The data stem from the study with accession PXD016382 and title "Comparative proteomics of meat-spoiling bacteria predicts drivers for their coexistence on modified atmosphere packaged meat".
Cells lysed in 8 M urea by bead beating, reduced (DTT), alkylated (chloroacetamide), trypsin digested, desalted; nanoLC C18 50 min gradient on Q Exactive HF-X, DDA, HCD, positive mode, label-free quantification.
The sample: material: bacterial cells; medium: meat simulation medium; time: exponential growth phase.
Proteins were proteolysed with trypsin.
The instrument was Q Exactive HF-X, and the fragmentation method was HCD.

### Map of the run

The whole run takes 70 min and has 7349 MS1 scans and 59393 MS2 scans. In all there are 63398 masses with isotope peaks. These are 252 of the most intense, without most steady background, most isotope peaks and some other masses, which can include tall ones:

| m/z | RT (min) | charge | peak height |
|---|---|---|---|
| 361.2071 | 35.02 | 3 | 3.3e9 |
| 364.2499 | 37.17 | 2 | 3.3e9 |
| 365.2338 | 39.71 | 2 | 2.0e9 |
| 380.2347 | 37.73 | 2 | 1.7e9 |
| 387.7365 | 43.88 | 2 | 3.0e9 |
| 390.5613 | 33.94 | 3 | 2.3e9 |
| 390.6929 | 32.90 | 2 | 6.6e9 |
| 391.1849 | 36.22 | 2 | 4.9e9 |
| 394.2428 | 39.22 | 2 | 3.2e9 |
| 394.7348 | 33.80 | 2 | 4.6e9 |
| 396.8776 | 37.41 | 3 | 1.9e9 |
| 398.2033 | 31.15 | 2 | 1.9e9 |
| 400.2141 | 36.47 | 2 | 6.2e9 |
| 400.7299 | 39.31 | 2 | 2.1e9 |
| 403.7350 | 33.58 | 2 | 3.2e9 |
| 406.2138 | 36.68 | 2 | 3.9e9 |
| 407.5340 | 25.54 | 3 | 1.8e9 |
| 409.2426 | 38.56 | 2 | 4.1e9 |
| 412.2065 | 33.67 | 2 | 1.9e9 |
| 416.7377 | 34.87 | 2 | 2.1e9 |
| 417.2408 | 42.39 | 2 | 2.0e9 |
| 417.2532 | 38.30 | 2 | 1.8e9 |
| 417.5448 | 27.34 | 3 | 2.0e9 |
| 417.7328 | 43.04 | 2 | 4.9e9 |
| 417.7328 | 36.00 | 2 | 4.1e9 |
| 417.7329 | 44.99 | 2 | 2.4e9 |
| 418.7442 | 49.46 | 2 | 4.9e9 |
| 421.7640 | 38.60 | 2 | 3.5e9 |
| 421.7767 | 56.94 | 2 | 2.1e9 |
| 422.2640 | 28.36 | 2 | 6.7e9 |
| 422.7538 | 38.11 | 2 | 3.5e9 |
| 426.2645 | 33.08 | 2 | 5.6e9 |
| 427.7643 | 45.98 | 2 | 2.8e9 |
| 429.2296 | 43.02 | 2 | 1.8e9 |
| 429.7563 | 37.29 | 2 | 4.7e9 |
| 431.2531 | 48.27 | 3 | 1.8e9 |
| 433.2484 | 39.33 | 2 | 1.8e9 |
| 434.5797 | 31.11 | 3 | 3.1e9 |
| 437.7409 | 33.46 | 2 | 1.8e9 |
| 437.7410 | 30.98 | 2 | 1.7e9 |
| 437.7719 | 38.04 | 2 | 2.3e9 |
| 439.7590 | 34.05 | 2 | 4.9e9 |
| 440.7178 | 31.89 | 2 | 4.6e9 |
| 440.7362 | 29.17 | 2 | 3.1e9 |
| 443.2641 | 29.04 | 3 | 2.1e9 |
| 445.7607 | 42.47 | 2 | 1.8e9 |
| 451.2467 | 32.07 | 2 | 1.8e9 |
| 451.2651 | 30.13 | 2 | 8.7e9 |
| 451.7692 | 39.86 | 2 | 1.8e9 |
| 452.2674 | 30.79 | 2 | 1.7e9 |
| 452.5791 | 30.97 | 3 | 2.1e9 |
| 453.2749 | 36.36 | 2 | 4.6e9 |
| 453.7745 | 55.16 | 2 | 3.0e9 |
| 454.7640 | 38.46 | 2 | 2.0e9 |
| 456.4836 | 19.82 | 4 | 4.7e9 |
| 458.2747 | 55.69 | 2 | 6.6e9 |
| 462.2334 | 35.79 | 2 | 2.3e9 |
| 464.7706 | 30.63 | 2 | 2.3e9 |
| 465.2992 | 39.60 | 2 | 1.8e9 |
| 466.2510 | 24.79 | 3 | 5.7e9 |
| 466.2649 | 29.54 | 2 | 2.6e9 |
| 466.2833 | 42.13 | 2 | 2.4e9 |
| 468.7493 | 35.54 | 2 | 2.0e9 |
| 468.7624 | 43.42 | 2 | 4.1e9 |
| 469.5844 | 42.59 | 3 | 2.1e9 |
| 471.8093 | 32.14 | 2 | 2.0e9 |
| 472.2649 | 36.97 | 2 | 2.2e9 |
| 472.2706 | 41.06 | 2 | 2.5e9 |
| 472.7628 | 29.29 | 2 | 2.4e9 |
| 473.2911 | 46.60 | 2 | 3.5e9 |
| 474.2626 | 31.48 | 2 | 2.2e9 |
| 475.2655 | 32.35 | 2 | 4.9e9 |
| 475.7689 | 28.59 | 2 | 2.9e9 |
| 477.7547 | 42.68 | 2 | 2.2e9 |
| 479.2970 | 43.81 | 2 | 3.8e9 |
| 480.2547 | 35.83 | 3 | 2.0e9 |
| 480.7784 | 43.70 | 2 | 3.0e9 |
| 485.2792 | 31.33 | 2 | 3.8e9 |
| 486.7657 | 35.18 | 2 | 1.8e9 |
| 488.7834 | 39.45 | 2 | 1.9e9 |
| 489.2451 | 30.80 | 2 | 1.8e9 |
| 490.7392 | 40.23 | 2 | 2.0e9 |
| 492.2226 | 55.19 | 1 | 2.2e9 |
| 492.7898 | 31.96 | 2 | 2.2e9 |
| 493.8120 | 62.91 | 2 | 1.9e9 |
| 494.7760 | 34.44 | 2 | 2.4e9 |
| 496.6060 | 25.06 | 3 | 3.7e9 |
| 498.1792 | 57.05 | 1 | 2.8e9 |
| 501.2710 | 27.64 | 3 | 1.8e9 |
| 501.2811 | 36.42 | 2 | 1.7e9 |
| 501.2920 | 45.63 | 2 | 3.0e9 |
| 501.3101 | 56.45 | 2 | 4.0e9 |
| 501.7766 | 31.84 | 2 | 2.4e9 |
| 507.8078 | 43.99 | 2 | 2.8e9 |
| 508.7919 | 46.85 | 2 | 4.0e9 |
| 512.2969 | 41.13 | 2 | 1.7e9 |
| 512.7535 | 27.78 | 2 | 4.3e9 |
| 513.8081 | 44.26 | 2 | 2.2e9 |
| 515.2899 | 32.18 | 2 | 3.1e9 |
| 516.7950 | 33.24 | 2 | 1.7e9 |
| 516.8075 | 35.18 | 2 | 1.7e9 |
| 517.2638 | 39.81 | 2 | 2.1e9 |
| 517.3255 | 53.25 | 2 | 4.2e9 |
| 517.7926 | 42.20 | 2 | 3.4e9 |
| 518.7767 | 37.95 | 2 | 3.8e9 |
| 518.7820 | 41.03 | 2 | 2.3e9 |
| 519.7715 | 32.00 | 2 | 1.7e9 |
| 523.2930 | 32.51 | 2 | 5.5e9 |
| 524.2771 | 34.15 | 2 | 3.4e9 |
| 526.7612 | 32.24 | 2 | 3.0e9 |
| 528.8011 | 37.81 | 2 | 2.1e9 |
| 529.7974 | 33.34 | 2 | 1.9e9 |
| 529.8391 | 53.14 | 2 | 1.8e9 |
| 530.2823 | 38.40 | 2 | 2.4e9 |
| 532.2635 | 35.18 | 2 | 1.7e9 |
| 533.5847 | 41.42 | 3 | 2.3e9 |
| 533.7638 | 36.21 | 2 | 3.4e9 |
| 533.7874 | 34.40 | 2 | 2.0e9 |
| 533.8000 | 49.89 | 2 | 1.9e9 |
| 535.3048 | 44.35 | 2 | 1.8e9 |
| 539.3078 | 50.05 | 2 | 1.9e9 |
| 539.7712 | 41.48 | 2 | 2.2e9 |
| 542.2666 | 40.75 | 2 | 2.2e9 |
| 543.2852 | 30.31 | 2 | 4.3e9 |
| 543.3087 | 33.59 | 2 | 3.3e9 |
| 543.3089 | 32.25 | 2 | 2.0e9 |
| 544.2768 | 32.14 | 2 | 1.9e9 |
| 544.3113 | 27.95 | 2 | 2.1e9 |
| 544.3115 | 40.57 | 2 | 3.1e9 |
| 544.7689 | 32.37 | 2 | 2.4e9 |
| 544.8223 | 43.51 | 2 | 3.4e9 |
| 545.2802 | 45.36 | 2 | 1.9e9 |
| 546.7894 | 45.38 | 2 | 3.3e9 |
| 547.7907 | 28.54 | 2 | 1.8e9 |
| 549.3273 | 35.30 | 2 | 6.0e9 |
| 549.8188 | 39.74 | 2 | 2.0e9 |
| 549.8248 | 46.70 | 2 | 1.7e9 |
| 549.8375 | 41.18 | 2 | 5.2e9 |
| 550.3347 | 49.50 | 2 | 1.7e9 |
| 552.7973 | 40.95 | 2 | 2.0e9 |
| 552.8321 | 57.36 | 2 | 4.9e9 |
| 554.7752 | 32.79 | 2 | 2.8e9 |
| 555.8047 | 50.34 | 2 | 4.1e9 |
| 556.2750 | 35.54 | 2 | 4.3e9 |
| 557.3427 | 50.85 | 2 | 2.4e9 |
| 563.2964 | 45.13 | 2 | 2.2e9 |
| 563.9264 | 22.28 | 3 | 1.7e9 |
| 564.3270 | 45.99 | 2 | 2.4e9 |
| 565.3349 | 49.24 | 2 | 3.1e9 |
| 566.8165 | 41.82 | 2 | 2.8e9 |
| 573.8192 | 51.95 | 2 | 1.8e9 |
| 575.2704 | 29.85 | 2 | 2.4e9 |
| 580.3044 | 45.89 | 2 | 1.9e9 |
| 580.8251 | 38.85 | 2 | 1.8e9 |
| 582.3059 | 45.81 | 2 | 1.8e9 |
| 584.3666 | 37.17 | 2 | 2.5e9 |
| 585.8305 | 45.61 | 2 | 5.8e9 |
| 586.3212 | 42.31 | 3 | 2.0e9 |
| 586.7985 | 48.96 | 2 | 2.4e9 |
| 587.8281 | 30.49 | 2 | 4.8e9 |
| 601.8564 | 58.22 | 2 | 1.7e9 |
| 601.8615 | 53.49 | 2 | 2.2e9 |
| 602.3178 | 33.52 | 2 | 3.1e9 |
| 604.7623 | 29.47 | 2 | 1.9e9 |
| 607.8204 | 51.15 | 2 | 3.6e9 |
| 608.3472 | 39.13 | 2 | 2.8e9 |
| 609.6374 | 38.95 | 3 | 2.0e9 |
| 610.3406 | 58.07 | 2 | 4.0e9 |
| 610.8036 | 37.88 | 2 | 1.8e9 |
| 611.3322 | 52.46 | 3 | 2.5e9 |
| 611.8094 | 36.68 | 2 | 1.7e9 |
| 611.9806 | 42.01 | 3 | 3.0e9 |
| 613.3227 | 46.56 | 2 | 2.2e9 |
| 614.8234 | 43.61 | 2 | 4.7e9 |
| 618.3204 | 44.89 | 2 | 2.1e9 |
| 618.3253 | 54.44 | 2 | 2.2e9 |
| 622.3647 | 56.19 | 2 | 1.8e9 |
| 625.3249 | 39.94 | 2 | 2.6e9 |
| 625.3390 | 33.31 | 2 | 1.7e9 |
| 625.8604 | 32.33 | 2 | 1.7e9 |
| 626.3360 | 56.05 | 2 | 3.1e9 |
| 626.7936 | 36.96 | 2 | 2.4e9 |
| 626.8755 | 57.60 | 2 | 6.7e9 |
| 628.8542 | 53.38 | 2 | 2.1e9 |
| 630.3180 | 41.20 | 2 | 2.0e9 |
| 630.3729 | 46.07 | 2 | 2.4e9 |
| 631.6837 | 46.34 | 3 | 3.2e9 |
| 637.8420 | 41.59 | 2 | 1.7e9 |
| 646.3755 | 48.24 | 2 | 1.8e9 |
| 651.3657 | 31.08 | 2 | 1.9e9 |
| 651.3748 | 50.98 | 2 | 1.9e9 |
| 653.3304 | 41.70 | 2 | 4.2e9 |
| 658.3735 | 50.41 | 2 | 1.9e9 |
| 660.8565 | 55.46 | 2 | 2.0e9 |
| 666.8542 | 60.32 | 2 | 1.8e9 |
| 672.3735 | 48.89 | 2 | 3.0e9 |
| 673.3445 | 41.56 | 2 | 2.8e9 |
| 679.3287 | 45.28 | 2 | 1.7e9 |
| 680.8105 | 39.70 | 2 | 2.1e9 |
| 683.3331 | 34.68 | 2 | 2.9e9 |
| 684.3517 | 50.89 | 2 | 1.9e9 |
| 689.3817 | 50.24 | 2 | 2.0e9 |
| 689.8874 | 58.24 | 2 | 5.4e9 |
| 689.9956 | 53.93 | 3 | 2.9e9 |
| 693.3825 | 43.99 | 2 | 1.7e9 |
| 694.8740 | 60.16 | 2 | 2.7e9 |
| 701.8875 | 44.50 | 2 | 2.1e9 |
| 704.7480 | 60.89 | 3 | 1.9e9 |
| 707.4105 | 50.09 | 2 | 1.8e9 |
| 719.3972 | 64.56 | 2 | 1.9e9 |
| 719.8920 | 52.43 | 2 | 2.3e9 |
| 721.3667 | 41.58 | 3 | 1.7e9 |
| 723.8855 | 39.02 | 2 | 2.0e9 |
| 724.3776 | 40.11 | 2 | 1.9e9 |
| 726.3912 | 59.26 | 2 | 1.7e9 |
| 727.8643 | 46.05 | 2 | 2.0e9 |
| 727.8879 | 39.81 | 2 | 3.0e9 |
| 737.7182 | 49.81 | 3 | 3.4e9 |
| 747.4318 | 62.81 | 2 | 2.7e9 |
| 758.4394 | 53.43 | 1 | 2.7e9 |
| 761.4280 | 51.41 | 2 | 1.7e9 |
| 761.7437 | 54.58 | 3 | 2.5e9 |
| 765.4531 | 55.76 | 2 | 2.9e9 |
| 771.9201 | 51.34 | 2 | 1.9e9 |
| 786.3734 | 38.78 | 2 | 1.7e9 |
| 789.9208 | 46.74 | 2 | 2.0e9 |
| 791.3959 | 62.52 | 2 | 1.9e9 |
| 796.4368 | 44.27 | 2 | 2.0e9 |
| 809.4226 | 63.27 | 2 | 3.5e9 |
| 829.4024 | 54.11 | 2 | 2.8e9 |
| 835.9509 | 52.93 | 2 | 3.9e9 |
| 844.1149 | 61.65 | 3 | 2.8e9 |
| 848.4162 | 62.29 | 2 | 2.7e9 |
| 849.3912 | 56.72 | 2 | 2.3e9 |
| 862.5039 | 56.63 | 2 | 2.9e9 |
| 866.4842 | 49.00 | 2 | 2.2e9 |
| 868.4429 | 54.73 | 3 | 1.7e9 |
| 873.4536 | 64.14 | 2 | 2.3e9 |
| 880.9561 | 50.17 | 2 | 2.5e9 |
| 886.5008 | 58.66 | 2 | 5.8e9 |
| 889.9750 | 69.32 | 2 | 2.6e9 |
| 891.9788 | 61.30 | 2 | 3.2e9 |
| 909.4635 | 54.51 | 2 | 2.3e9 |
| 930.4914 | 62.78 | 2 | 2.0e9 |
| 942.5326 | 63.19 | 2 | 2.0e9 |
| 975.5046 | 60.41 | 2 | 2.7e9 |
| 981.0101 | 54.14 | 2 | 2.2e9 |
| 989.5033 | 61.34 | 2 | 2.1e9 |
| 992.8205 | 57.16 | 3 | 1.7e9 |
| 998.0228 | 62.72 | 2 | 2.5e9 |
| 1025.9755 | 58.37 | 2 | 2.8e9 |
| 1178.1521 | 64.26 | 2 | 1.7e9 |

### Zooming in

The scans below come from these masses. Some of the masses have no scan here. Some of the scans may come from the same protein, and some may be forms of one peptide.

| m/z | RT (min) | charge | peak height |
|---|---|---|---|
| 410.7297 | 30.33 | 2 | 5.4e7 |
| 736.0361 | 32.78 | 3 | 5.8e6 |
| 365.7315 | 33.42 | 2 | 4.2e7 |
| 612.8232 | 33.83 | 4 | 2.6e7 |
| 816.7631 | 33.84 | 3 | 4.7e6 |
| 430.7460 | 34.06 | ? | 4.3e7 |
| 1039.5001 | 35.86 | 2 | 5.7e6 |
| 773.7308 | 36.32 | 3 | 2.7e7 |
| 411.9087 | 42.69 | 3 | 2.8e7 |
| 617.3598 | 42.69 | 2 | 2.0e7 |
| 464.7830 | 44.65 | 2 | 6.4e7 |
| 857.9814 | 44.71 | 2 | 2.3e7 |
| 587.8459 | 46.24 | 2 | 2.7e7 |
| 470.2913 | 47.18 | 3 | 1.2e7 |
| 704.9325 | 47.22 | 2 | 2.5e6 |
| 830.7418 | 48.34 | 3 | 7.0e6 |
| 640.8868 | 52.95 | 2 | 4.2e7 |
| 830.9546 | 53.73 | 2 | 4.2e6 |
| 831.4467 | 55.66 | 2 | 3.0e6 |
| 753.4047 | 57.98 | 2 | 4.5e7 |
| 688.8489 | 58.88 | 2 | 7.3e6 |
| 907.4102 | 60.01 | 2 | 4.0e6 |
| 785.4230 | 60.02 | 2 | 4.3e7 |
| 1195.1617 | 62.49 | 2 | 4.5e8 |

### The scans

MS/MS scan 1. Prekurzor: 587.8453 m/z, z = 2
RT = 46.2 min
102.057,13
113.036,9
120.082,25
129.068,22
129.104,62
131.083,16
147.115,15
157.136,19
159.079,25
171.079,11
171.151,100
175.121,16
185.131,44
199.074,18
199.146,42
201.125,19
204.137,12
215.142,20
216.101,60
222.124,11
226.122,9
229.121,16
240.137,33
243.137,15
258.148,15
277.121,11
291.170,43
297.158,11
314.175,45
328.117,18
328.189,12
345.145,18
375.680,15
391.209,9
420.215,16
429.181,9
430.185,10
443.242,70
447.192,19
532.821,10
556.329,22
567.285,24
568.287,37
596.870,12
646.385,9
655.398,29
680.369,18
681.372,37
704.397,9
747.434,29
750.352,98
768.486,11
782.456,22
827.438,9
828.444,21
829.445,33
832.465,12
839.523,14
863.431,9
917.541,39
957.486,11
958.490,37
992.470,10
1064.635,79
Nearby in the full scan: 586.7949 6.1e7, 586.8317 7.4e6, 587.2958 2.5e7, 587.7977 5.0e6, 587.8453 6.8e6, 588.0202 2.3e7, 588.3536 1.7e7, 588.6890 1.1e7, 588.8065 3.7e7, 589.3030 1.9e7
Possible identities: {"SAVGLTVDSVVK": "90%"}
From: 4-hydroxy-tetrahydrodipicolinate synthase (dapA, A0ABM9V1T7)
Annotated peaks: [(129.104, "y1-H2O+"), (917.541, "y9+"), (240.137, "b3-H2O+"), (747.434, "y7+"), (159.079, "b2+"), (131.083, "a2+"), (258.148, "b3+"), (147.115, "y1+"), (297.158, "b4-H2O+"), (646.385, "y6+")]
Likely co-fragmented peptide: VVELEKPQAIVIPGNR [z=3] - y1+ 175.121, b2+ 199.146, b3+ 328.189, y4+ 443.242, y5+ 556.329, y6+ 655.398, y7+ 768.486, y8+ 839.523, y10+ 1064.635

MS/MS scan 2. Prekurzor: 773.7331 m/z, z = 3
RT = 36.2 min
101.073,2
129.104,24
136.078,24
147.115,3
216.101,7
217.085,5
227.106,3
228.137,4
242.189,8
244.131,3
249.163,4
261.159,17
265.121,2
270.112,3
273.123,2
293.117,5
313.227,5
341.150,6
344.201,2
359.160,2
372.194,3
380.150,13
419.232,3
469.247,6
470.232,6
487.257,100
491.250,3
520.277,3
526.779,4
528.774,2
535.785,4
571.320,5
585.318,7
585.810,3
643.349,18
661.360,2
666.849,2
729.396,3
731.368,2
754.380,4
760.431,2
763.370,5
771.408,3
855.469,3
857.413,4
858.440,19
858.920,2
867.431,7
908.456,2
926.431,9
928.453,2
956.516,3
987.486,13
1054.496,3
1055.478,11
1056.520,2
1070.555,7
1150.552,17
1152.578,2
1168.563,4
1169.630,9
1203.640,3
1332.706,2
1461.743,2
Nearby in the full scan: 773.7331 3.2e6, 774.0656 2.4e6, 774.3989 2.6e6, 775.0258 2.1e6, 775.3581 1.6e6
Possible identities: {"IKAPGDTTATNVYESQGVPENK": "99%"}
From: ABC transporter permease (KIJ12_05435, A0A9Q3SXU4)
Annotated peaks: [(487.257, "y4+"), (136.078, "Imm-Y"), (129.104, "y1-H2O+"), (858.440, "y8+"), (643.349, "y6+"), (261.159, "y2+"), (1150.552, "y10+"), (380.150, "int YES"), (987.486, "y9+"), (1169.630, "b12+"), (242.189, "b2+"), (216.101, "int TN"), (1070.555, "b11+"), (867.431, "b17++"), (585.318, "b12++"), (469.247, "y4-H2O+"), (470.232, "y4-NH3+"), (341.150, "int PEN"), (293.117, "int YE"), (313.227, "b3+"), (217.085, "int DT"), (535.785, "b11++"), (526.779, "b11-H2O++"), (754.380, "y7-NH3+"), (771.408, "y7+"), (227.106, "int PE"), (147.115, "y1+"), (244.131, "y4++"), (372.194, "y3-H2O+"), (855.469, "b9+"), (419.232, "b9-H2O++"), (270.112, "int PGD"), (956.516, "b10+"), (101.073, "Imm-Q"), (731.368, "b14++"), (265.121, "int YE-CO"), (908.456, "b18-NH3++"), (858.920, "b17-NH3++"), (1332.706, "b13+"), (273.123, "int SQG"), (1461.743, "b14+"), (666.849, "b13++")]

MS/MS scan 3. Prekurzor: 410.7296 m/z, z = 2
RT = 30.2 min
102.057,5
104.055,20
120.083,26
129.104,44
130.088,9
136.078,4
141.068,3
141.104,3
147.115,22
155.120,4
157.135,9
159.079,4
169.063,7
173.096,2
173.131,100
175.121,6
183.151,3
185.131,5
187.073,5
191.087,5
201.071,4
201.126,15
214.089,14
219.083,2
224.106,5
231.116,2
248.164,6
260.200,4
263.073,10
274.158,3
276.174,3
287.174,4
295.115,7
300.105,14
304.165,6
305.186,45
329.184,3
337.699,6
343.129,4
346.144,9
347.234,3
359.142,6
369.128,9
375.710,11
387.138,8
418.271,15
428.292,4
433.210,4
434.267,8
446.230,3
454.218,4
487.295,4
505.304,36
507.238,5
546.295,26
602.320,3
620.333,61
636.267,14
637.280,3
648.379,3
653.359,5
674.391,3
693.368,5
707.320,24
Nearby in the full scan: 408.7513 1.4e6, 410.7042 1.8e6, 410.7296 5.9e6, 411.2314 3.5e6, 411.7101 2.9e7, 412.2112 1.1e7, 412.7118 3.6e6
Possible identities: {"SLGESSLK": "99%"}
From: ABC transporter permease (KIJ12_05435, A0A9Q3SXU4)
Annotated peaks: [(173.131, "a2+"), (620.333, "y6+"), (129.104, "y1-H2O+"), (147.115, "y1+"), (201.126, "b2+"), (130.088, "y1-NH3+"), (434.267, "y4+"), (102.057, "Imm-E"), (260.200, "y2+"), (347.234, "y3+"), (602.320, "y6-H2O+")]

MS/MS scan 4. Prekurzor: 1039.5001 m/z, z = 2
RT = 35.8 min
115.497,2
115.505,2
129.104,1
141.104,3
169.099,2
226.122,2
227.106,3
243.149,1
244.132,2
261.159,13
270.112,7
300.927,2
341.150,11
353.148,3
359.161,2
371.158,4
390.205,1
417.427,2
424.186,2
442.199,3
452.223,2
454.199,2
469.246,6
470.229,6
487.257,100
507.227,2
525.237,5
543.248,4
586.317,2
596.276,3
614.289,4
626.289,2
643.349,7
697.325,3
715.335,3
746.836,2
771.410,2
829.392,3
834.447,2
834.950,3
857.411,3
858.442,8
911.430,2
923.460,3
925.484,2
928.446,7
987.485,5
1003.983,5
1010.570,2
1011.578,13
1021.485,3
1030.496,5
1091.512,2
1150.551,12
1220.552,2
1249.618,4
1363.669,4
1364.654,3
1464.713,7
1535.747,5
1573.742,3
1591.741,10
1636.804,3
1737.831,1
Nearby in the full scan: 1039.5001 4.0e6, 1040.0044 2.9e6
Against scan 2, the neutral mass is about 241.19 Da lighter. The peaks in common include scan 2's y2+, y4+, y6+, y7+, y8+, y9+ and y10+. Moved by the same mass: that scan's b9+ to 614.289 (b7+ here), b10+ to 715.335 (b8+ here), b12+ to 928.446 (b10+ here), b13+ to 1091.512 (b11+ here), b14+ to 1220.552 (b12+ here).
Possible identities: {"APGDTTATNVYESQGVPENK": "99%"}
From: ABC transporter permease (KIJ12_05435, A0A9Q3SXU4)
Annotated peaks: [(487.257, "y4+"), (261.159, "y2+"), (1150.551, "y10+"), (341.150, "b4+"), (1591.741, "b16+"), (858.442, "y8+"), (1464.713, "y13+"), (928.446, "b10+"), (643.349, "y6+"), (270.112, "int PGD"), (470.229, "y4-NH3+"), (469.246, "y4-H2O+"), (987.485, "y9+"), (1030.496, "prec-H2O++"), (1003.983, "y19++"), (525.237, "b6-H2O+"), (1535.747, "y14+"), (614.289, "b7+"), (1363.669, "y12+"), (371.158, "int PGDT"), (543.248, "b6+"), (1249.618, "y11+"), (1573.742, "b16-H2O+"), (141.104, "a2+"), (1636.804, "y15+"), (442.199, "b5+"), (697.325, "b8-H2O+"), (596.276, "b7-H2O+"), (227.106, "int PE"), (715.335, "b8+"), (169.099, "b2+"), (226.122, "b3+"), (1220.552, "b12+"), (911.430, "b10-NH3+"), (424.186, "b5-H2O+"), (244.132, "y2-NH3+"), (1091.512, "b11+"), (771.410, "y7+"), (243.149, "y2-H2O+"), (390.205, "y3+"), (129.104, "y1-H2O+")]

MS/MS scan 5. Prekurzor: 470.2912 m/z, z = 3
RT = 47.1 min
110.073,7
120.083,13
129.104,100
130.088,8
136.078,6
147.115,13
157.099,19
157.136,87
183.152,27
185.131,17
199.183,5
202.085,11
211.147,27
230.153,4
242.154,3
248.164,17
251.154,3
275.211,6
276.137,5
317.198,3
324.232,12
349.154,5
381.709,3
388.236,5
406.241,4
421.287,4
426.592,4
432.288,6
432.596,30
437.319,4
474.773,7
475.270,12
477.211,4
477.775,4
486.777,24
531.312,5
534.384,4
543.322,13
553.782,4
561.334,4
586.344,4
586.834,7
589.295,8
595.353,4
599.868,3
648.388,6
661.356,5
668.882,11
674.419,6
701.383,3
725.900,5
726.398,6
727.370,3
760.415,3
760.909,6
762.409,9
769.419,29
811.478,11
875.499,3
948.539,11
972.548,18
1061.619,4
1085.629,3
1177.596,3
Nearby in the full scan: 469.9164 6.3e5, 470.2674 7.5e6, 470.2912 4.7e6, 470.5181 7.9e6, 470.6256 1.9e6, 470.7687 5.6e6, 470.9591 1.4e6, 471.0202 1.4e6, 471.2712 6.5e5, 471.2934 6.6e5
Possible identities: {"LPILPLTEQEKK": "99%"}
From: 4-hydroxy-tetrahydrodipicolinate synthase (dapA, A0ABM9V1T7)
Annotated peaks: [(129.104, "y1-H2O+"), (432.596, "y11+++"), (211.147, "b2+"), (183.152, "a2+"), (486.777, "y8++"), (972.548, "y8+"), (147.115, "y1+"), (543.322, "y9++"), (324.232, "b3+"), (762.409, "y6+"), (130.088, "y1-NH3+"), (648.388, "y11++"), (275.211, "y2+"), (661.356, "y5+"), (421.287, "int PILP"), (437.319, "b4+"), (477.775, "y8-H2O++"), (1085.629, "y9+"), (381.709, "y6++"), (599.868, "y10++"), (875.499, "y7+")]
Likely co-fragmented peptide: AIGVSNFQIHHLEALTK [z=4] - b2+ 185.131, b3+ 242.154, y2+ 248.164, y4+ 432.288, y5+ 561.334, y6+ 674.419, y7+ 811.478, y8+ 948.539, y9+ 1061.619

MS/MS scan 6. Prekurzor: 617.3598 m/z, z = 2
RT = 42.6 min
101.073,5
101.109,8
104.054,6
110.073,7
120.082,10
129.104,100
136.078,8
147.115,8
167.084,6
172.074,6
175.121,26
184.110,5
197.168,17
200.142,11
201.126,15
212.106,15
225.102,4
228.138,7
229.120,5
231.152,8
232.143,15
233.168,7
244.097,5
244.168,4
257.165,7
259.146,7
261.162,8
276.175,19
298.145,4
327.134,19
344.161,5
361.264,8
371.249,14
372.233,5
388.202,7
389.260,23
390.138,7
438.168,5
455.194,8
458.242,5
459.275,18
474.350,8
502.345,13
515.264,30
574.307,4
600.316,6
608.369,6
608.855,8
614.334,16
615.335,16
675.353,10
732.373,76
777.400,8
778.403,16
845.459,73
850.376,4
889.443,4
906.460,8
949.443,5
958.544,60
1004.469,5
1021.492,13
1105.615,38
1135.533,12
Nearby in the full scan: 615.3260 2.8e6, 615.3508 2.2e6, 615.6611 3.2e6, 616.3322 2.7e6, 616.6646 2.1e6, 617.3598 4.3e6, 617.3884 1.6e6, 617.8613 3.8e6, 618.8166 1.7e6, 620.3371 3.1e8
Possible identities: {"KFILGTDNIGR": "99%"}
From: ABC transporter permease (KIJ12_05435, A0A9Q3SXU4)
Annotated peaks: [(732.373, "y7+"), (845.459, "y8+"), (958.544, "y9+"), (1105.615, "y10+"), (175.121, "y1+"), (389.260, "b3+"), (276.175, "b2+"), (459.275, "y4+"), (232.143, "y2+"), (371.249, "b3-H2O+"), (502.345, "b4+"), (200.142, "int NI-CO"), (120.082, "Imm-F"), (675.353, "y6+"), (474.350, "a4+"), (361.264, "a3+"), (101.109, "a1+"), (261.162, "int FI"), (228.138, "int NI"), (259.146, "b2-NH3+"), (233.168, "int FI-CO"), (372.233, "b3-NH3+"), (574.307, "y5+")]

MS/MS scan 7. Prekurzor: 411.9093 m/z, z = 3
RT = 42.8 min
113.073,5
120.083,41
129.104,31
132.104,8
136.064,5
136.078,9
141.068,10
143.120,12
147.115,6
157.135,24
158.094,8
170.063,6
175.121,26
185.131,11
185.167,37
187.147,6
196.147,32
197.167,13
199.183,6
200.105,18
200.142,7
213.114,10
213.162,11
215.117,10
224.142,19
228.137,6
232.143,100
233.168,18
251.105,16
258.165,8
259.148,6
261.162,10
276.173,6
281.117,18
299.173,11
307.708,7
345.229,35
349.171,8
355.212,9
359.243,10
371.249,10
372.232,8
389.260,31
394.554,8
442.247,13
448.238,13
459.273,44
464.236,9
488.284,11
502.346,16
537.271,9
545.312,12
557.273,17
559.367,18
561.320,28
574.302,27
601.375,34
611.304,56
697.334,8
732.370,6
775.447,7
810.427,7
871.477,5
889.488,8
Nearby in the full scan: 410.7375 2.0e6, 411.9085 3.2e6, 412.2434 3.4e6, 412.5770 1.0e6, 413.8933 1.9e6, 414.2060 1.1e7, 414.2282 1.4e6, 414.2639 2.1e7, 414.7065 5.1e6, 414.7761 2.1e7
Same neutral mass as scan 6, at another charge and at about the same time. Recurring here: that scan's b2+, b3+, b4+, y1+, y2+, y4+, y5+ and y7+.
Possible identities: {"KFILGTDNIGR": "99%"}
From: ABC transporter permease (KIJ12_05435, A0A9Q3SXU4)
Annotated peaks: [(232.143, "y2+"), (459.273, "y4+"), (120.083, "Imm-F"), (345.229, "y3+"), (389.260, "b3+"), (574.302, "y5+"), (175.121, "y1+"), (559.367, "b5+"), (233.168, "int FI-CO"), (557.273, "y5-NH3+"), (502.346, "b4+"), (442.247, "y4-NH3+"), (215.117, "y2-NH3+"), (371.249, "b3-H2O+"), (261.162, "int FI"), (889.488, "b8+"), (158.094, "y1-NH3+"), (372.232, "b3-NH3+"), (258.165, "b2-H2O+"), (775.447, "b7+"), (200.142, "int NI-CO"), (228.137, "int NI"), (259.148, "b2-NH3+"), (732.370, "y7+"), (276.173, "b2+"), (871.477, "b8-H2O+")]

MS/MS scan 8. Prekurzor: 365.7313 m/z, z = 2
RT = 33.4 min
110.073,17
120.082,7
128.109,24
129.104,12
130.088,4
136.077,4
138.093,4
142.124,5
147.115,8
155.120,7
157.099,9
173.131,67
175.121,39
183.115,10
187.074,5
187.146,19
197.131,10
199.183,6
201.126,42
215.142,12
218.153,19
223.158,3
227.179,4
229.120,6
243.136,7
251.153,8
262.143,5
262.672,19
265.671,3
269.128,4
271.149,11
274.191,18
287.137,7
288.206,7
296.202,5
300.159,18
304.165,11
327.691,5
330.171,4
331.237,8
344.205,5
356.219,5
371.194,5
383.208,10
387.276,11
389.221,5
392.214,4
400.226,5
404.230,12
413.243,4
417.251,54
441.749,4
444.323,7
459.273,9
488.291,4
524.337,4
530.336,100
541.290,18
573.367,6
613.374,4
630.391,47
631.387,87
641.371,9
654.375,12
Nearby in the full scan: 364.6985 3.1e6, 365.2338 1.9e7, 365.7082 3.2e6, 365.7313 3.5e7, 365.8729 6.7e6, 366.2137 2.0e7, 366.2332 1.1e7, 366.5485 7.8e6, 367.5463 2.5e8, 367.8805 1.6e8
Possible identities: {"VTIAGAAK": "85%"}
From: Arginine biosynthesis bifunctional protein ArgJ (argJ, A0A1D2LWS6, Brochothrix thermosphacta)
Annotated peaks: [(530.336, "y6+"), (631.387, "y7+"), (173.131, "a2+"), (417.251, "y5+"), (201.126, "b2+"), (187.146, "int TI-CO"), (218.153, "y2+"), (129.104, "y1-H2O+"), (215.142, "int TI"), (183.115, "b2-H2O+"), (197.131, "int TI-H2O"), (147.115, "y1+"), (400.226, "y5-NH3+"), (296.202, "b3-H2O+"), (613.374, "y7-H2O+"), (130.088, "y1-NH3+"), (265.671, "y6++")]

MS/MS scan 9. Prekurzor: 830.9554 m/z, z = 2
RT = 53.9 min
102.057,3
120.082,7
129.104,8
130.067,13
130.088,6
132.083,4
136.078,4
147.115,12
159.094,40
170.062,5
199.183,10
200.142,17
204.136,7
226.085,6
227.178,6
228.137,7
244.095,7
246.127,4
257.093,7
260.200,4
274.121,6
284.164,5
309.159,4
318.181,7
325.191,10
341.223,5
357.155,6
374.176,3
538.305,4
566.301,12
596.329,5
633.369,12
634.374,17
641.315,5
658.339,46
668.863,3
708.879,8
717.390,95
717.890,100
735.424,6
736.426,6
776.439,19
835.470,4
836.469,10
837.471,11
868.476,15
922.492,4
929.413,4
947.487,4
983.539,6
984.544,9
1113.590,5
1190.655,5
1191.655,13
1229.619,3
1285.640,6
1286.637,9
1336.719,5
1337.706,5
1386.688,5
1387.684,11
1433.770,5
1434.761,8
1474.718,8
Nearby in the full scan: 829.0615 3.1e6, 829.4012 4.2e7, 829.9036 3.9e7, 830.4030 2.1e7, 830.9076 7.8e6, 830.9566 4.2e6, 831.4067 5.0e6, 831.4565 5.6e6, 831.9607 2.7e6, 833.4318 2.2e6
Possible identities: {"NLPPNSGLPIPGWNGK": "90%"}
From: ABC transporter permease (KIJ12_05435, A0A9Q3SXU4)
Annotated peaks: [(717.890, "y14++ M+1"), (717.390, "y14++"), (658.339, "y6+"), (159.094, "Imm-W"), (200.142, "a2+"), (868.476, "y8+"), (566.301, "int PPNSGL"), (147.115, "y1+"), (325.191, "b3+"), (708.879, "y14-NH3++"), (1434.761, "y14+ M+1"), (129.104, "y1-H2O+"), (228.137, "b2+"), (204.136, "y2+"), (318.181, "y3+"), (130.088, "y1-NH3+"), (1336.719, "y13+"), (641.315, "y6-NH3+"), (1433.770, "y14+"), (309.159, "int PPN"), (668.863, "y13++")]

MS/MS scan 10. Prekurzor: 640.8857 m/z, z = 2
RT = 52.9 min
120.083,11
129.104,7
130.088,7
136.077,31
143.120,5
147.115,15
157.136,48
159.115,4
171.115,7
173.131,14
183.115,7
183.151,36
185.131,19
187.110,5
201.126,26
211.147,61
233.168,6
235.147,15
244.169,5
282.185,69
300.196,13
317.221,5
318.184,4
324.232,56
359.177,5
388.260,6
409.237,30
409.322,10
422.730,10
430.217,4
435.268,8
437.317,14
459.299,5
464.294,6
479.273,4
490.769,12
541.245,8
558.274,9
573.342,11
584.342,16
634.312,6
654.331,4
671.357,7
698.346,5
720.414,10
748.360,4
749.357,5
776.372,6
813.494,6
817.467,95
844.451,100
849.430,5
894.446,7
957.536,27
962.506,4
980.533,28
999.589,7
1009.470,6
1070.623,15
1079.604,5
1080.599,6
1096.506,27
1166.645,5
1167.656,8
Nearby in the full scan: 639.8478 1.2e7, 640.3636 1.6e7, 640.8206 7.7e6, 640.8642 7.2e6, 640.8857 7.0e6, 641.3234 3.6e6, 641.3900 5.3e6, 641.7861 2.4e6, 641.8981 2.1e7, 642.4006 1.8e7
Against scan 5, the neutral mass is about 128.09 Da lighter. The peaks in common include that scan's b2+, b3+, b4+ and y1+. Moved by the same mass, divided by the ion's charge: that scan's y6+ to 634.312 (y5+ here), y8+ to 844.451 (y7+ here), y8++ to 422.730 (y7++ here), y9+ to 957.536 (y8+ here), y9++ to 479.273 (y8++ here).
Possible identities: {"LPILPLTEQEK": "99%"}
From: 4-hydroxy-tetrahydrodipicolinate synthase (dapA, A0ABM9V1T7)
Annotated peaks: [(844.451, "y7+"), (211.147, "b2+"), (324.232, "b3+"), (183.151, "a2+"), (957.536, "y8+"), (584.342, "y10++"), (1070.623, "y9+"), (147.115, "y1+"), (437.317, "b4+"), (409.322, "a4+"), (422.730, "y7++"), (130.088, "y1-NH3+"), (129.104, "y1-H2O+"), (634.312, "y5+"), (698.346, "int PLTEQE"), (479.273, "y8++")]

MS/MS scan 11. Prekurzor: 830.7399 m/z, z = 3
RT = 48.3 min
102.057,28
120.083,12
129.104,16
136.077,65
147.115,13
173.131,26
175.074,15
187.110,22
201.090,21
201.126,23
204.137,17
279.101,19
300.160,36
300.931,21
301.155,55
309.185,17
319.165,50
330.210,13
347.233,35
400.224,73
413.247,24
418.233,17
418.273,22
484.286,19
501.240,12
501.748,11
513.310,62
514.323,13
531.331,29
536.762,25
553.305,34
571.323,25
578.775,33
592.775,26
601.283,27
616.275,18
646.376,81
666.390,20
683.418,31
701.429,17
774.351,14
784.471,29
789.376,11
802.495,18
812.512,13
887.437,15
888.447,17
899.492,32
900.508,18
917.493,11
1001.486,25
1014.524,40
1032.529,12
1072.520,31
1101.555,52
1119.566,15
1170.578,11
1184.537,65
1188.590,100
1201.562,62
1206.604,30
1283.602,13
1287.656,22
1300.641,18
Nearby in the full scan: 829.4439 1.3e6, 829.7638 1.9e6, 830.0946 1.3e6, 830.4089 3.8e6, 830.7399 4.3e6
Possible identities: none found

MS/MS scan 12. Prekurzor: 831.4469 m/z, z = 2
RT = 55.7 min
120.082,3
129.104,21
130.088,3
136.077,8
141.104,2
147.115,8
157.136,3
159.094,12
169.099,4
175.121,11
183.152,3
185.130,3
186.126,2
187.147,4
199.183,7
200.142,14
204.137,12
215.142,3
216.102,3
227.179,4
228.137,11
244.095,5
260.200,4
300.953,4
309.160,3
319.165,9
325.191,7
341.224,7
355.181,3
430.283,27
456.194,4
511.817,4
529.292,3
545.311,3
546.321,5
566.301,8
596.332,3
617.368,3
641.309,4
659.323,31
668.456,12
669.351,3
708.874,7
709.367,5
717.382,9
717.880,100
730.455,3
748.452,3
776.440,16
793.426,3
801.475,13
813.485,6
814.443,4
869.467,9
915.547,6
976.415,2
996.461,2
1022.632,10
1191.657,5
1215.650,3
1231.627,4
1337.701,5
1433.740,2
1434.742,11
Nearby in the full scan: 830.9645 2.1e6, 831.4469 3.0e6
Relative to scan 9, the neutral mass is about 0.98 Da heavier. Shared peaks include that scan's b2+, b3+, y1+ and y2+. Shifted by that mass, divided by the ion's charge: that scan's y3+ to 319.165, y6+ to 659.323, y8+ to 869.467, y13+ to 1337.701, y13++ to 669.351.
Possible identities: {"NLPPNSGLPIPGWN(+0.98)GK": "90%"}
From: ABC transporter permease (KIJ12_05435, A0A9Q3SXU4)
Annotated peaks: [(717.880, "y14++"), (659.323, "y6+"), (129.104, "y1-H2O+"), (200.142, "a2+"), (159.094, "Imm-W"), (204.137, "y2+"), (228.137, "b2+"), (319.165, "y3+"), (869.467, "y8+"), (566.301, "int PPNSGL"), (147.115, "y1+"), (325.191, "b3+"), (708.874, "y14-H2O++"), (1337.701, "y13+"), (709.367, "y14-NH3++"), (456.194, "int PGWN(+0.98)"), (130.088, "y1-NH3+"), (669.351, "y13++"), (309.160, "int PPN"), (793.426, "b8+"), (186.126, "y2-H2O+")]

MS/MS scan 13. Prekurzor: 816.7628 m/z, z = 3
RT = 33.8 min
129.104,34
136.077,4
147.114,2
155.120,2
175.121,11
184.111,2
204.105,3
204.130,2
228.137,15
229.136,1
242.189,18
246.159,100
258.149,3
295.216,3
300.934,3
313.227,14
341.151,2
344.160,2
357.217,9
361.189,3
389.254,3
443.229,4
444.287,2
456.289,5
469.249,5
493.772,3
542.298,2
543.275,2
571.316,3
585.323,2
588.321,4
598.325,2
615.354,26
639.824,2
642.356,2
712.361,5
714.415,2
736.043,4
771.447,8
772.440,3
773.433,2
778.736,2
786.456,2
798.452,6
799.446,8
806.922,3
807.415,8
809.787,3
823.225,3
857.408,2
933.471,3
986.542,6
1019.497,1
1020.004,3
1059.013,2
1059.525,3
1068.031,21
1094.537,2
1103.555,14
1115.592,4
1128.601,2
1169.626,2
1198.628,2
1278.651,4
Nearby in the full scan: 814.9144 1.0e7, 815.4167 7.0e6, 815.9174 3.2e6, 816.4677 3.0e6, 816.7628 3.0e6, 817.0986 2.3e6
Possible identities: {"IKAPGDTTATNVYESQGVPENKK selected as M+1": "99%"}
From: ABC transporter permease (KIJ12_05435, A0A9Q3SXU4)
Annotated peaks: [(129.104, "y1-H2O+"), (615.354, "y5+"), (1068.031, "y20++"), (242.189, "b2+"), (1103.555, "y21++"), (313.227, "b3+"), (771.447, "y7+"), (986.542, "y9+"), (469.249, "int PENK"), (1278.651, "y11+"), (136.077, "Imm-Y"), (1115.592, "y10+"), (1059.525, "y20-NH3++"), (1020.004, "y19++ M+1"), (295.216, "b3-H2O+"), (933.471, "y17++"), (389.254, "y3+"), (493.772, "y9++"), (1169.626, "b12+"), (585.323, "b12++"), (341.151, "int PEN"), (639.824, "y11++"), (714.415, "y6+"), (778.736, "y22+++"), (147.114, "y1+"), (598.325, "y5-NH3+"), (1059.013, "y20-H2O++"), (1094.537, "y21-H2O++"), (1019.497, "y19++")]

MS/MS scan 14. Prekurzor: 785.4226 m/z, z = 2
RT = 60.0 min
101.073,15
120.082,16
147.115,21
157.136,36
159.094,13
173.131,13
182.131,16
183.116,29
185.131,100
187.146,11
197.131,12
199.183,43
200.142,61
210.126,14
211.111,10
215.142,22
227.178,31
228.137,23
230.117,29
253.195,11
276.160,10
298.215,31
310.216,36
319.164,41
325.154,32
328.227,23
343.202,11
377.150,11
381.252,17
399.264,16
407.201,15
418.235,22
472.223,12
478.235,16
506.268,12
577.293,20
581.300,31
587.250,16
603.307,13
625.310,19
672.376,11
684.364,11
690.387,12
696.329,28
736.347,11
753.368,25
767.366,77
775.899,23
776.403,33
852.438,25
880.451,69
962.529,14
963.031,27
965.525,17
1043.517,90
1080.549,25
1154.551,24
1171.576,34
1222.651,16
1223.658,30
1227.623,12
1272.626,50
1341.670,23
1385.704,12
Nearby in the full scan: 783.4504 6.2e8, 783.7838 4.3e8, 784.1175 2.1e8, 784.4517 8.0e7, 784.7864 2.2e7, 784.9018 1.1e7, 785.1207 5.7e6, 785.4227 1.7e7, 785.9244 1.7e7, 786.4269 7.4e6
Possible identities: {"LALTQYIADYVGDK": "99%"}
From: 4-hydroxy-tetrahydrodipicolinate synthase (dapA, A0ABM9V1T7)
Annotated peaks: [(185.131, "b2+"), (1043.517, "y9+"), (767.366, "y7+"), (880.451, "y8+"), (1272.626, "y11+"), (319.164, "y3+"), (157.136, "a2+"), (1171.576, "y10+"), (298.215, "b3+"), (581.300, "y5+"), (230.117, "int TQ"), (696.329, "y6+"), (1154.551, "y10-NH3+"), (215.142, "int LT"), (418.235, "y4+"), (147.115, "y1+"), (577.293, "y10-H2O++"), (381.252, "b4-H2O+"), (399.264, "b4+"), (101.073, "Imm-Q"), (506.268, "int LTQY"), (690.387, "b6+"), (1385.704, "y12+"), (197.131, "int LT-H2O"), (343.202, "int LTQ"), (672.376, "b6-H2O+"), (187.146, "int LT-CO")]

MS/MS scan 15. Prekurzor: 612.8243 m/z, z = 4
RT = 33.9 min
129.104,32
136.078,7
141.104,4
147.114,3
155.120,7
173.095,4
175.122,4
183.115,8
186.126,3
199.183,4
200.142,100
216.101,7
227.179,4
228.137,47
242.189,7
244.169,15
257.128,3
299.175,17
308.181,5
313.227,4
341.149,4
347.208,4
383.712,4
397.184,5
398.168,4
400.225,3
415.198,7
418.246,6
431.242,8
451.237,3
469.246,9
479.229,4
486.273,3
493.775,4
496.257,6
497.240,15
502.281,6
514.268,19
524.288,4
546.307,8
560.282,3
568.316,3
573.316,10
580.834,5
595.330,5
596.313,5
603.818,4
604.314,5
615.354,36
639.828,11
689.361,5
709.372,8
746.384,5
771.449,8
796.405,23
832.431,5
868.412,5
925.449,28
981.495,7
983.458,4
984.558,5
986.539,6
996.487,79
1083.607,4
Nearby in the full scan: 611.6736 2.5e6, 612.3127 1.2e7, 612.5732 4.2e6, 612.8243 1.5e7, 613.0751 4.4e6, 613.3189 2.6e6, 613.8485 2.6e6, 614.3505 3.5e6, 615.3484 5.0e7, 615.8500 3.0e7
Possible identities: {"IKAPGDTTATNVYESQGVPENKK selected as M+1": "90%"}
From: ABC transporter permease (KIJ12_05435, A0A9Q3SXU4)
Annotated peaks: [(615.354, "y5+"), (129.104, "y1-H2O+"), (299.175, "y5-H2O++"), (639.828, "y11++"), (771.449, "y7+"), (136.078, "Imm-Y"), (242.189, "b2+"), (986.539, "y9+"), (746.384, "y13++"), (308.181, "y5++"), (689.361, "y12++"), (832.431, "y15++"), (383.712, "b8-H2O++"), (493.775, "y9++"), (313.227, "b3+"), (147.114, "y1+")]

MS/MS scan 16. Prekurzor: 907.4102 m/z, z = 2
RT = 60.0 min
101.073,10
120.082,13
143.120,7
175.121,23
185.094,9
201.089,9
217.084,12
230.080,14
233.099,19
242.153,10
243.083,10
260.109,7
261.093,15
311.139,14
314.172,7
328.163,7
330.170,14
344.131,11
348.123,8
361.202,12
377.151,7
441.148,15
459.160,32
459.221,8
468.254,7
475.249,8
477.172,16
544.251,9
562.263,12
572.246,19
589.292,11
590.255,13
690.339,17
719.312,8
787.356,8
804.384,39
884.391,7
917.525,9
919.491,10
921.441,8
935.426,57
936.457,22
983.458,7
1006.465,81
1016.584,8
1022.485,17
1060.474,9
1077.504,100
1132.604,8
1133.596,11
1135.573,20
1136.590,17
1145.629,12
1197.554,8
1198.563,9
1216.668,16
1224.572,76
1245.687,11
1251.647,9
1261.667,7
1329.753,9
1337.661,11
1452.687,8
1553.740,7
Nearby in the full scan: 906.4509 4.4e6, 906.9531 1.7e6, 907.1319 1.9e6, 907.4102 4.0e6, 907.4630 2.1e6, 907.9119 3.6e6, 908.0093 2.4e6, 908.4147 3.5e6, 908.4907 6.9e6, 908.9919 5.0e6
Possible identities: {"EMTDLFAAMNTNNWR": "90%"}
From: 4-hydroxy-tetrahydrodipicolinate synthase (dapA, A0ABM9V1T7)
Annotated peaks: [(1077.504, "y9+"), (1006.465, "y8+"), (1224.572, "y10+"), (935.426, "y7+"), (804.384, "y6+"), (459.160, "b4-H2O+"), (175.121, "y1+"), (233.099, "a2+"), (572.246, "b5-H2O+"), (690.339, "y5+"), (477.172, "b4+"), (261.093, "b2+"), (330.170, "int TDL"), (590.255, "b5+"), (120.082, "Imm-F"), (217.084, "int TD"), (562.263, "a5+"), (361.202, "y2+"), (1337.661, "y11+"), (344.131, "b3-H2O+"), (589.292, "y4+"), (243.083, "b2-H2O+"), (1060.474, "y9-NH3+"), (475.249, "y3+"), (787.356, "y6-NH3+"), (719.312, "b6-H2O+"), (1452.687, "y12+"), (1553.740, "y13+")]

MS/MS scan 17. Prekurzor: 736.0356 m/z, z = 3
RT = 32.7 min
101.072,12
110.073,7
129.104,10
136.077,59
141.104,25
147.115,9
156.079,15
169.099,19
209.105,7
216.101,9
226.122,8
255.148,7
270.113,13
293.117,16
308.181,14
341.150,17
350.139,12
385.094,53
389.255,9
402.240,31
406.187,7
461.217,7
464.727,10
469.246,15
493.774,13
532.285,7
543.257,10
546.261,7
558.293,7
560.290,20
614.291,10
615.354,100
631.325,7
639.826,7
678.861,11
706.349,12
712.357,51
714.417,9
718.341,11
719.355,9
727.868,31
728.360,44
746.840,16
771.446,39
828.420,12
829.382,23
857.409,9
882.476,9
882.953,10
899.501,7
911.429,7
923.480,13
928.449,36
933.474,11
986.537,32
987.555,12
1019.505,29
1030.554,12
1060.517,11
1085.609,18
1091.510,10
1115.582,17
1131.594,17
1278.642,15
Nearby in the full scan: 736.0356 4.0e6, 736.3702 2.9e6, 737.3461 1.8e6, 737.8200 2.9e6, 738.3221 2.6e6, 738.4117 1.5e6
Compared with scan 4, this peptide measures about 128.10 Da heavier. The peaks in common include scan 4's b2+, b3+, b4+, b7+, b10+ and b11+. Shifted by that mass: scan 4's y2+ to 389.255 (y3+ here), y4+ to 615.354 (y5+ here), y6+ to 771.446 (y7+ here), y7+ to 899.501 (y8+ here), y8+ to 986.537 (y9+ here).
Possible identities: {"APGDTTATNVYESQGVPENKK": "98%"}
From: ABC transporter permease (KIJ12_05435, A0A9Q3SXU4)
Annotated peaks: [(615.354, "y5+"), (136.077, "Imm-Y"), (712.357, "y20+++"), (771.446, "y7+"), (928.449, "b10+"), (986.537, "y9+"), (1019.505, "y19++"), (141.104, "a2+"), (829.382, "b9+"), (169.099, "b2+"), (1115.582, "y10+"), (341.150, "b4+"), (293.117, "int YE"), (469.246, "int PENK"), (1278.642, "y11+"), (308.181, "y5++"), (493.774, "y9++"), (270.113, "int PGD"), (101.072, "Imm-Q"), (933.474, "y17++"), (1091.510, "b11+"), (129.104, "y1-H2O+"), (614.291, "b7+"), (882.953, "y16++"), (216.101, "int TN"), (389.255, "y3+"), (147.115, "y1+"), (714.417, "y6+"), (882.476, "y8-NH3+"), (226.122, "b3+"), (899.501, "y8+"), (558.293, "y10++"), (639.826, "y11++"), (911.429, "b10-NH3+")]

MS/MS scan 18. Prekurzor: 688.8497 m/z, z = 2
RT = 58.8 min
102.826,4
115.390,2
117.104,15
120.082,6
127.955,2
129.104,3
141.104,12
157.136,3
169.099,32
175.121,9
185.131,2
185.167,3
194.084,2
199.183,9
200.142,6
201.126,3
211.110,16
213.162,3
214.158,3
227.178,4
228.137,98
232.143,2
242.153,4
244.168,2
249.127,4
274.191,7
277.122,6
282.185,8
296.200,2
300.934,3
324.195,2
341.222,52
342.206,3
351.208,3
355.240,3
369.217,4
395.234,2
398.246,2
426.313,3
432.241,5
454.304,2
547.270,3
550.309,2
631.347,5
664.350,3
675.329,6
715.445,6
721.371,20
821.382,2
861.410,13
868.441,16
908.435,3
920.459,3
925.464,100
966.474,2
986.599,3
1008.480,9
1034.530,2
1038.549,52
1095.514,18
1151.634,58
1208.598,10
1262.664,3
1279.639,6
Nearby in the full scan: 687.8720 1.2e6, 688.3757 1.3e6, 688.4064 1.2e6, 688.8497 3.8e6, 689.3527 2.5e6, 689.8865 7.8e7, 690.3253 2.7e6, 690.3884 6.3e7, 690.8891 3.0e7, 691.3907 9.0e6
Possible identities: {"PALSFWQDAWR": "99%"}
From: ABC transporter permease (KIJ12_05435, A0A9Q3SXU4)
Annotated peaks: [(341.222, "a4+"), (169.099, "b2+"), (1095.514, "y8+"), (861.410, "y6+"), (141.104, "a2+"), (1208.598, "y9+"), (1008.480, "y7+"), (175.121, "y1+"), (282.185, "b3+"), (120.082, "Imm-F"), (675.329, "y5+"), (1279.639, "y10+"), (432.241, "y3+"), (369.217, "b4+"), (547.270, "y4+"), (351.208, "b4-H2O+")]

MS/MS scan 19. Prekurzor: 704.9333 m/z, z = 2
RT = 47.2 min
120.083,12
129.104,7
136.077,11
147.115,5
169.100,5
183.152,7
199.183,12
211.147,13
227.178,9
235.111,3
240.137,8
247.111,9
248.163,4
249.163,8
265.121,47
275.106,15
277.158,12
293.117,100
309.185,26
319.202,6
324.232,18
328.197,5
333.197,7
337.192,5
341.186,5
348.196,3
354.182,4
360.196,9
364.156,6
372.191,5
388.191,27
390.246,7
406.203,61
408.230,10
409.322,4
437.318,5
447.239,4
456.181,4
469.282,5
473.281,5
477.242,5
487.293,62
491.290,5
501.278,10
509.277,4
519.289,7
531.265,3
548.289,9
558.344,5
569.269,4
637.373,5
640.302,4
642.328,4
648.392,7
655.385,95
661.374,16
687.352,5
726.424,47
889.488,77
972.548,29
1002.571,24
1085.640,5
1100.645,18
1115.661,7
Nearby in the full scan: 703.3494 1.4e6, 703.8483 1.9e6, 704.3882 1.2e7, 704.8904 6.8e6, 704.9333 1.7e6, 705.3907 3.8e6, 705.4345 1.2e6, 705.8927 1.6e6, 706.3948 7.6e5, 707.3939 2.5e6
The same neutral mass as scan 5, at another charge and at about the same time. Recurring here: that scan's b2+, b3+, b4+, y1+, y8+, y9+ and y11++.
Possible identities: {"LPILPLTEQEKK": "90%"}
From: 4-hydroxy-tetrahydrodipicolinate synthase (dapA, A0ABM9V1T7)
Annotated peaks: [(972.548, "y8+"), (324.232, "b3+"), (211.147, "b2+"), (183.152, "a2+"), (129.104, "y1-H2O+"), (648.392, "y11++"), (147.115, "y1+"), (437.318, "b4+"), (1085.640, "y9+"), (409.322, "a4+")]
Likely co-fragmented peptide: EYLIYAPAPAATK [z=2] - y2+ 248.163, b2+ 293.117, y3+ 319.202, b3+ 406.203, y5+ 487.293, b4+ 519.289, y7+ 655.385, y8+ 726.424, y9+ 889.488, y10+ 1002.571, y11+ 1115.661

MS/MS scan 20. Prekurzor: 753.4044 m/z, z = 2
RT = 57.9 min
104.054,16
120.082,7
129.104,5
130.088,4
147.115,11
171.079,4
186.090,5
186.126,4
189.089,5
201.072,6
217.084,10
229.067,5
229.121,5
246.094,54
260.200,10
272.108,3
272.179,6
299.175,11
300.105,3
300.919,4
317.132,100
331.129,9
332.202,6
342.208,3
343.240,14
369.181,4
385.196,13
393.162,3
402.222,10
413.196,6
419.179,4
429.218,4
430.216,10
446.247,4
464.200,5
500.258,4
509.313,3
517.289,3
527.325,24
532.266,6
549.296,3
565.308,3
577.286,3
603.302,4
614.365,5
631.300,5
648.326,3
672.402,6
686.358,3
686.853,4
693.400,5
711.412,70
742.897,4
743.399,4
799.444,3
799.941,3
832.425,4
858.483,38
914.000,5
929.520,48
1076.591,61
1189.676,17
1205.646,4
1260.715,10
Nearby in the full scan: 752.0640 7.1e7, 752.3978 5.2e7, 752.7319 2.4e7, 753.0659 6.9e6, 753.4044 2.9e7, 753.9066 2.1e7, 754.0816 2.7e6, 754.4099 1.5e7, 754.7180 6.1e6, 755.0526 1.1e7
Possible identities: {"MNALFAFPSPSPVK": "99%"}
From: 4-hydroxy-tetrahydrodipicolinate synthase (dapA, A0ABM9V1T7)
Annotated peaks: [(317.132, "b3+"), (711.412, "y7+"), (1076.591, "y10+"), (246.094, "b2+"), (929.520, "y9+"), (858.483, "y8+"), (527.325, "y5+"), (1189.676, "y11+"), (104.054, "Imm-M"), (343.240, "y3+"), (147.115, "y1+"), (299.175, "int NAL"), (430.216, "b4+"), (1260.715, "y12+"), (402.222, "a4+"), (120.082, "Imm-F"), (332.202, "int ALF"), (186.090, "int NA"), (229.067, "b2-NH3+"), (129.104, "y1-H2O+"), (693.400, "y7-H2O+"), (631.300, "b6-NH3+"), (130.088, "y1-NH3+"), (369.181, "int PSPS"), (446.247, "int NALF"), (429.218, "int FPSP"), (300.105, "b3-NH3+"), (577.286, "b5+"), (648.326, "b6+"), (549.296, "a5+"), (565.308, "int PSPSPV"), (509.313, "y5-H2O+")]

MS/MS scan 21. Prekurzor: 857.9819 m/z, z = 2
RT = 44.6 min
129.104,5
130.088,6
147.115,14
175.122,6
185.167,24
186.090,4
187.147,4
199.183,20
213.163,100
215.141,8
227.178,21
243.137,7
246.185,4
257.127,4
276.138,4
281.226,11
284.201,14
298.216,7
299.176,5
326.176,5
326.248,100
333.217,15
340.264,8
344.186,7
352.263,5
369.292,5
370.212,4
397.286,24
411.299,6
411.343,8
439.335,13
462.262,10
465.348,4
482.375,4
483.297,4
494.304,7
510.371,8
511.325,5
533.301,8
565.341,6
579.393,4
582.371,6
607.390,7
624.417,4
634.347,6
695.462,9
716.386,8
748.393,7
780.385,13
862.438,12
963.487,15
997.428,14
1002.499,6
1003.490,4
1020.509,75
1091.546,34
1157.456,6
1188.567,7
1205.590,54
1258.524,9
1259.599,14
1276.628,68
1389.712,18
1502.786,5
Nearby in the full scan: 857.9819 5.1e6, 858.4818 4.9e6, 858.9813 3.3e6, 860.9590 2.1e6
Possible identities: {"VLLIANAGTNNTAESVK": "99%"}
From: 4-hydroxy-tetrahydrodipicolinate synthase (dapA, A0ABM9V1T7)
Annotated peaks: [(213.163, "b2+"), (326.248, "b3+"), (1020.509, "y10+"), (1276.628, "y13+"), (1205.590, "y12+"), (1091.546, "y11+"), (185.167, "a2+"), (227.178, "int LL"), (199.183, "int LL-CO"), (1389.712, "y14+"), (963.487, "y9+"), (333.217, "y3+"), (147.115, "y1+"), (1259.599, "y13-NH3+"), (439.335, "b4+"), (862.438, "y8+"), (462.262, "y4+"), (510.371, "b5+"), (340.264, "int LLI"), (533.301, "y5+"), (1188.567, "y12-NH3+"), (748.393, "y7+"), (298.216, "int LIA"), (607.390, "b6-NH3+"), (411.299, "int LLIA"), (634.347, "y6+"), (1002.499, "y10-H2O+"), (130.088, "y1-NH3+"), (299.176, "int IAN"), (129.104, "y1-H2O+"), (1003.490, "y10-NH3+"), (482.375, "a5+"), (370.212, "int IANA"), (624.417, "b6+"), (257.127, "int ANA"), (186.090, "int AN"), (246.185, "y2+")]

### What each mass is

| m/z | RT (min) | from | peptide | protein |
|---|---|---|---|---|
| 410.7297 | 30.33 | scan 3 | SLGESSLK | ABC transporter permease (A0A9Q3SXU4) |
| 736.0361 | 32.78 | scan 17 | APGDTTATNVYESQGVPENKK | ABC transporter permease (A0A9Q3SXU4) |
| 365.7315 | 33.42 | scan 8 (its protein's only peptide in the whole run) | VTIAGAAK | argJ (rests on one peptide) |
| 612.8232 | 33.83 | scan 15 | IKAPGDTTATNVYESQGVPENKK selected as M+1 | ABC transporter permease (A0A9Q3SXU4) |
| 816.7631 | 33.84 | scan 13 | IKAPGDTTATNVYESQGVPENKK selected as M+1 | ABC transporter permease (A0A9Q3SXU4) |
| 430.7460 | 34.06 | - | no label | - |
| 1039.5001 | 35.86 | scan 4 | APGDTTATNVYESQGVPENK | ABC transporter permease (A0A9Q3SXU4) |
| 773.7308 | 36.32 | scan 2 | IKAPGDTTATNVYESQGVPENK | ABC transporter permease (A0A9Q3SXU4) |
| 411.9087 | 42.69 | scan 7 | KFILGTDNIGR | ABC transporter permease (A0A9Q3SXU4) |
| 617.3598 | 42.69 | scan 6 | KFILGTDNIGR | ABC transporter permease (A0A9Q3SXU4) |
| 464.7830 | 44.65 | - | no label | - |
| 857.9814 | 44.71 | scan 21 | VLLIANAGTNNTAESVK | dapA |
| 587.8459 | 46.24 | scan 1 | SAVGLTVDSVVK | dapA |
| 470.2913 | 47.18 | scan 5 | LPILPLTEQEKK | dapA |
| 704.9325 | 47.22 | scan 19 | LPILPLTEQEKK | dapA |
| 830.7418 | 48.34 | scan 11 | no label | - |
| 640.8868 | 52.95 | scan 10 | LPILPLTEQEK | dapA |
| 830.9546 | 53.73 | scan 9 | NLPPNSGLPIPGWNGK | ABC transporter permease (A0A9Q3SXU4) |
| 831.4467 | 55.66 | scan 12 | NLPPNSGLPIPGWN(+0.98)GK | ABC transporter permease (A0A9Q3SXU4) |
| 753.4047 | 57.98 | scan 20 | MNALFAFPSPSPVK | dapA |
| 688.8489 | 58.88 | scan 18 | PALSFWQDAWR | ABC transporter permease (A0A9Q3SXU4) |
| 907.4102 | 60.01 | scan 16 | EMTDLFAAMNTNNWR | dapA |
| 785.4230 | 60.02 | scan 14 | LALTQYIADYVGDK | dapA |
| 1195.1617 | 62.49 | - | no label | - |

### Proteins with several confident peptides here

- Scans 1, 5, 10, 14, 16, 19, 20 and 21: 7 peptides of 4-hydroxy-tetrahydrodipicolinate synthase (dapA, A0ABM9V1T7). These scans cover residues 59-89, 142-153, 216-230, 243-256 and 271-282 of its 292 residues.
- Scans 2, 3, 4, 6, 7, 9, 12, 13, 15, 17 and 18: 8 peptides of ABC transporter permease (KIJ12_05435, A0A9Q3SXU4). These scans cover residues 25-35, 82-130 and 240-247 of its 343 residues.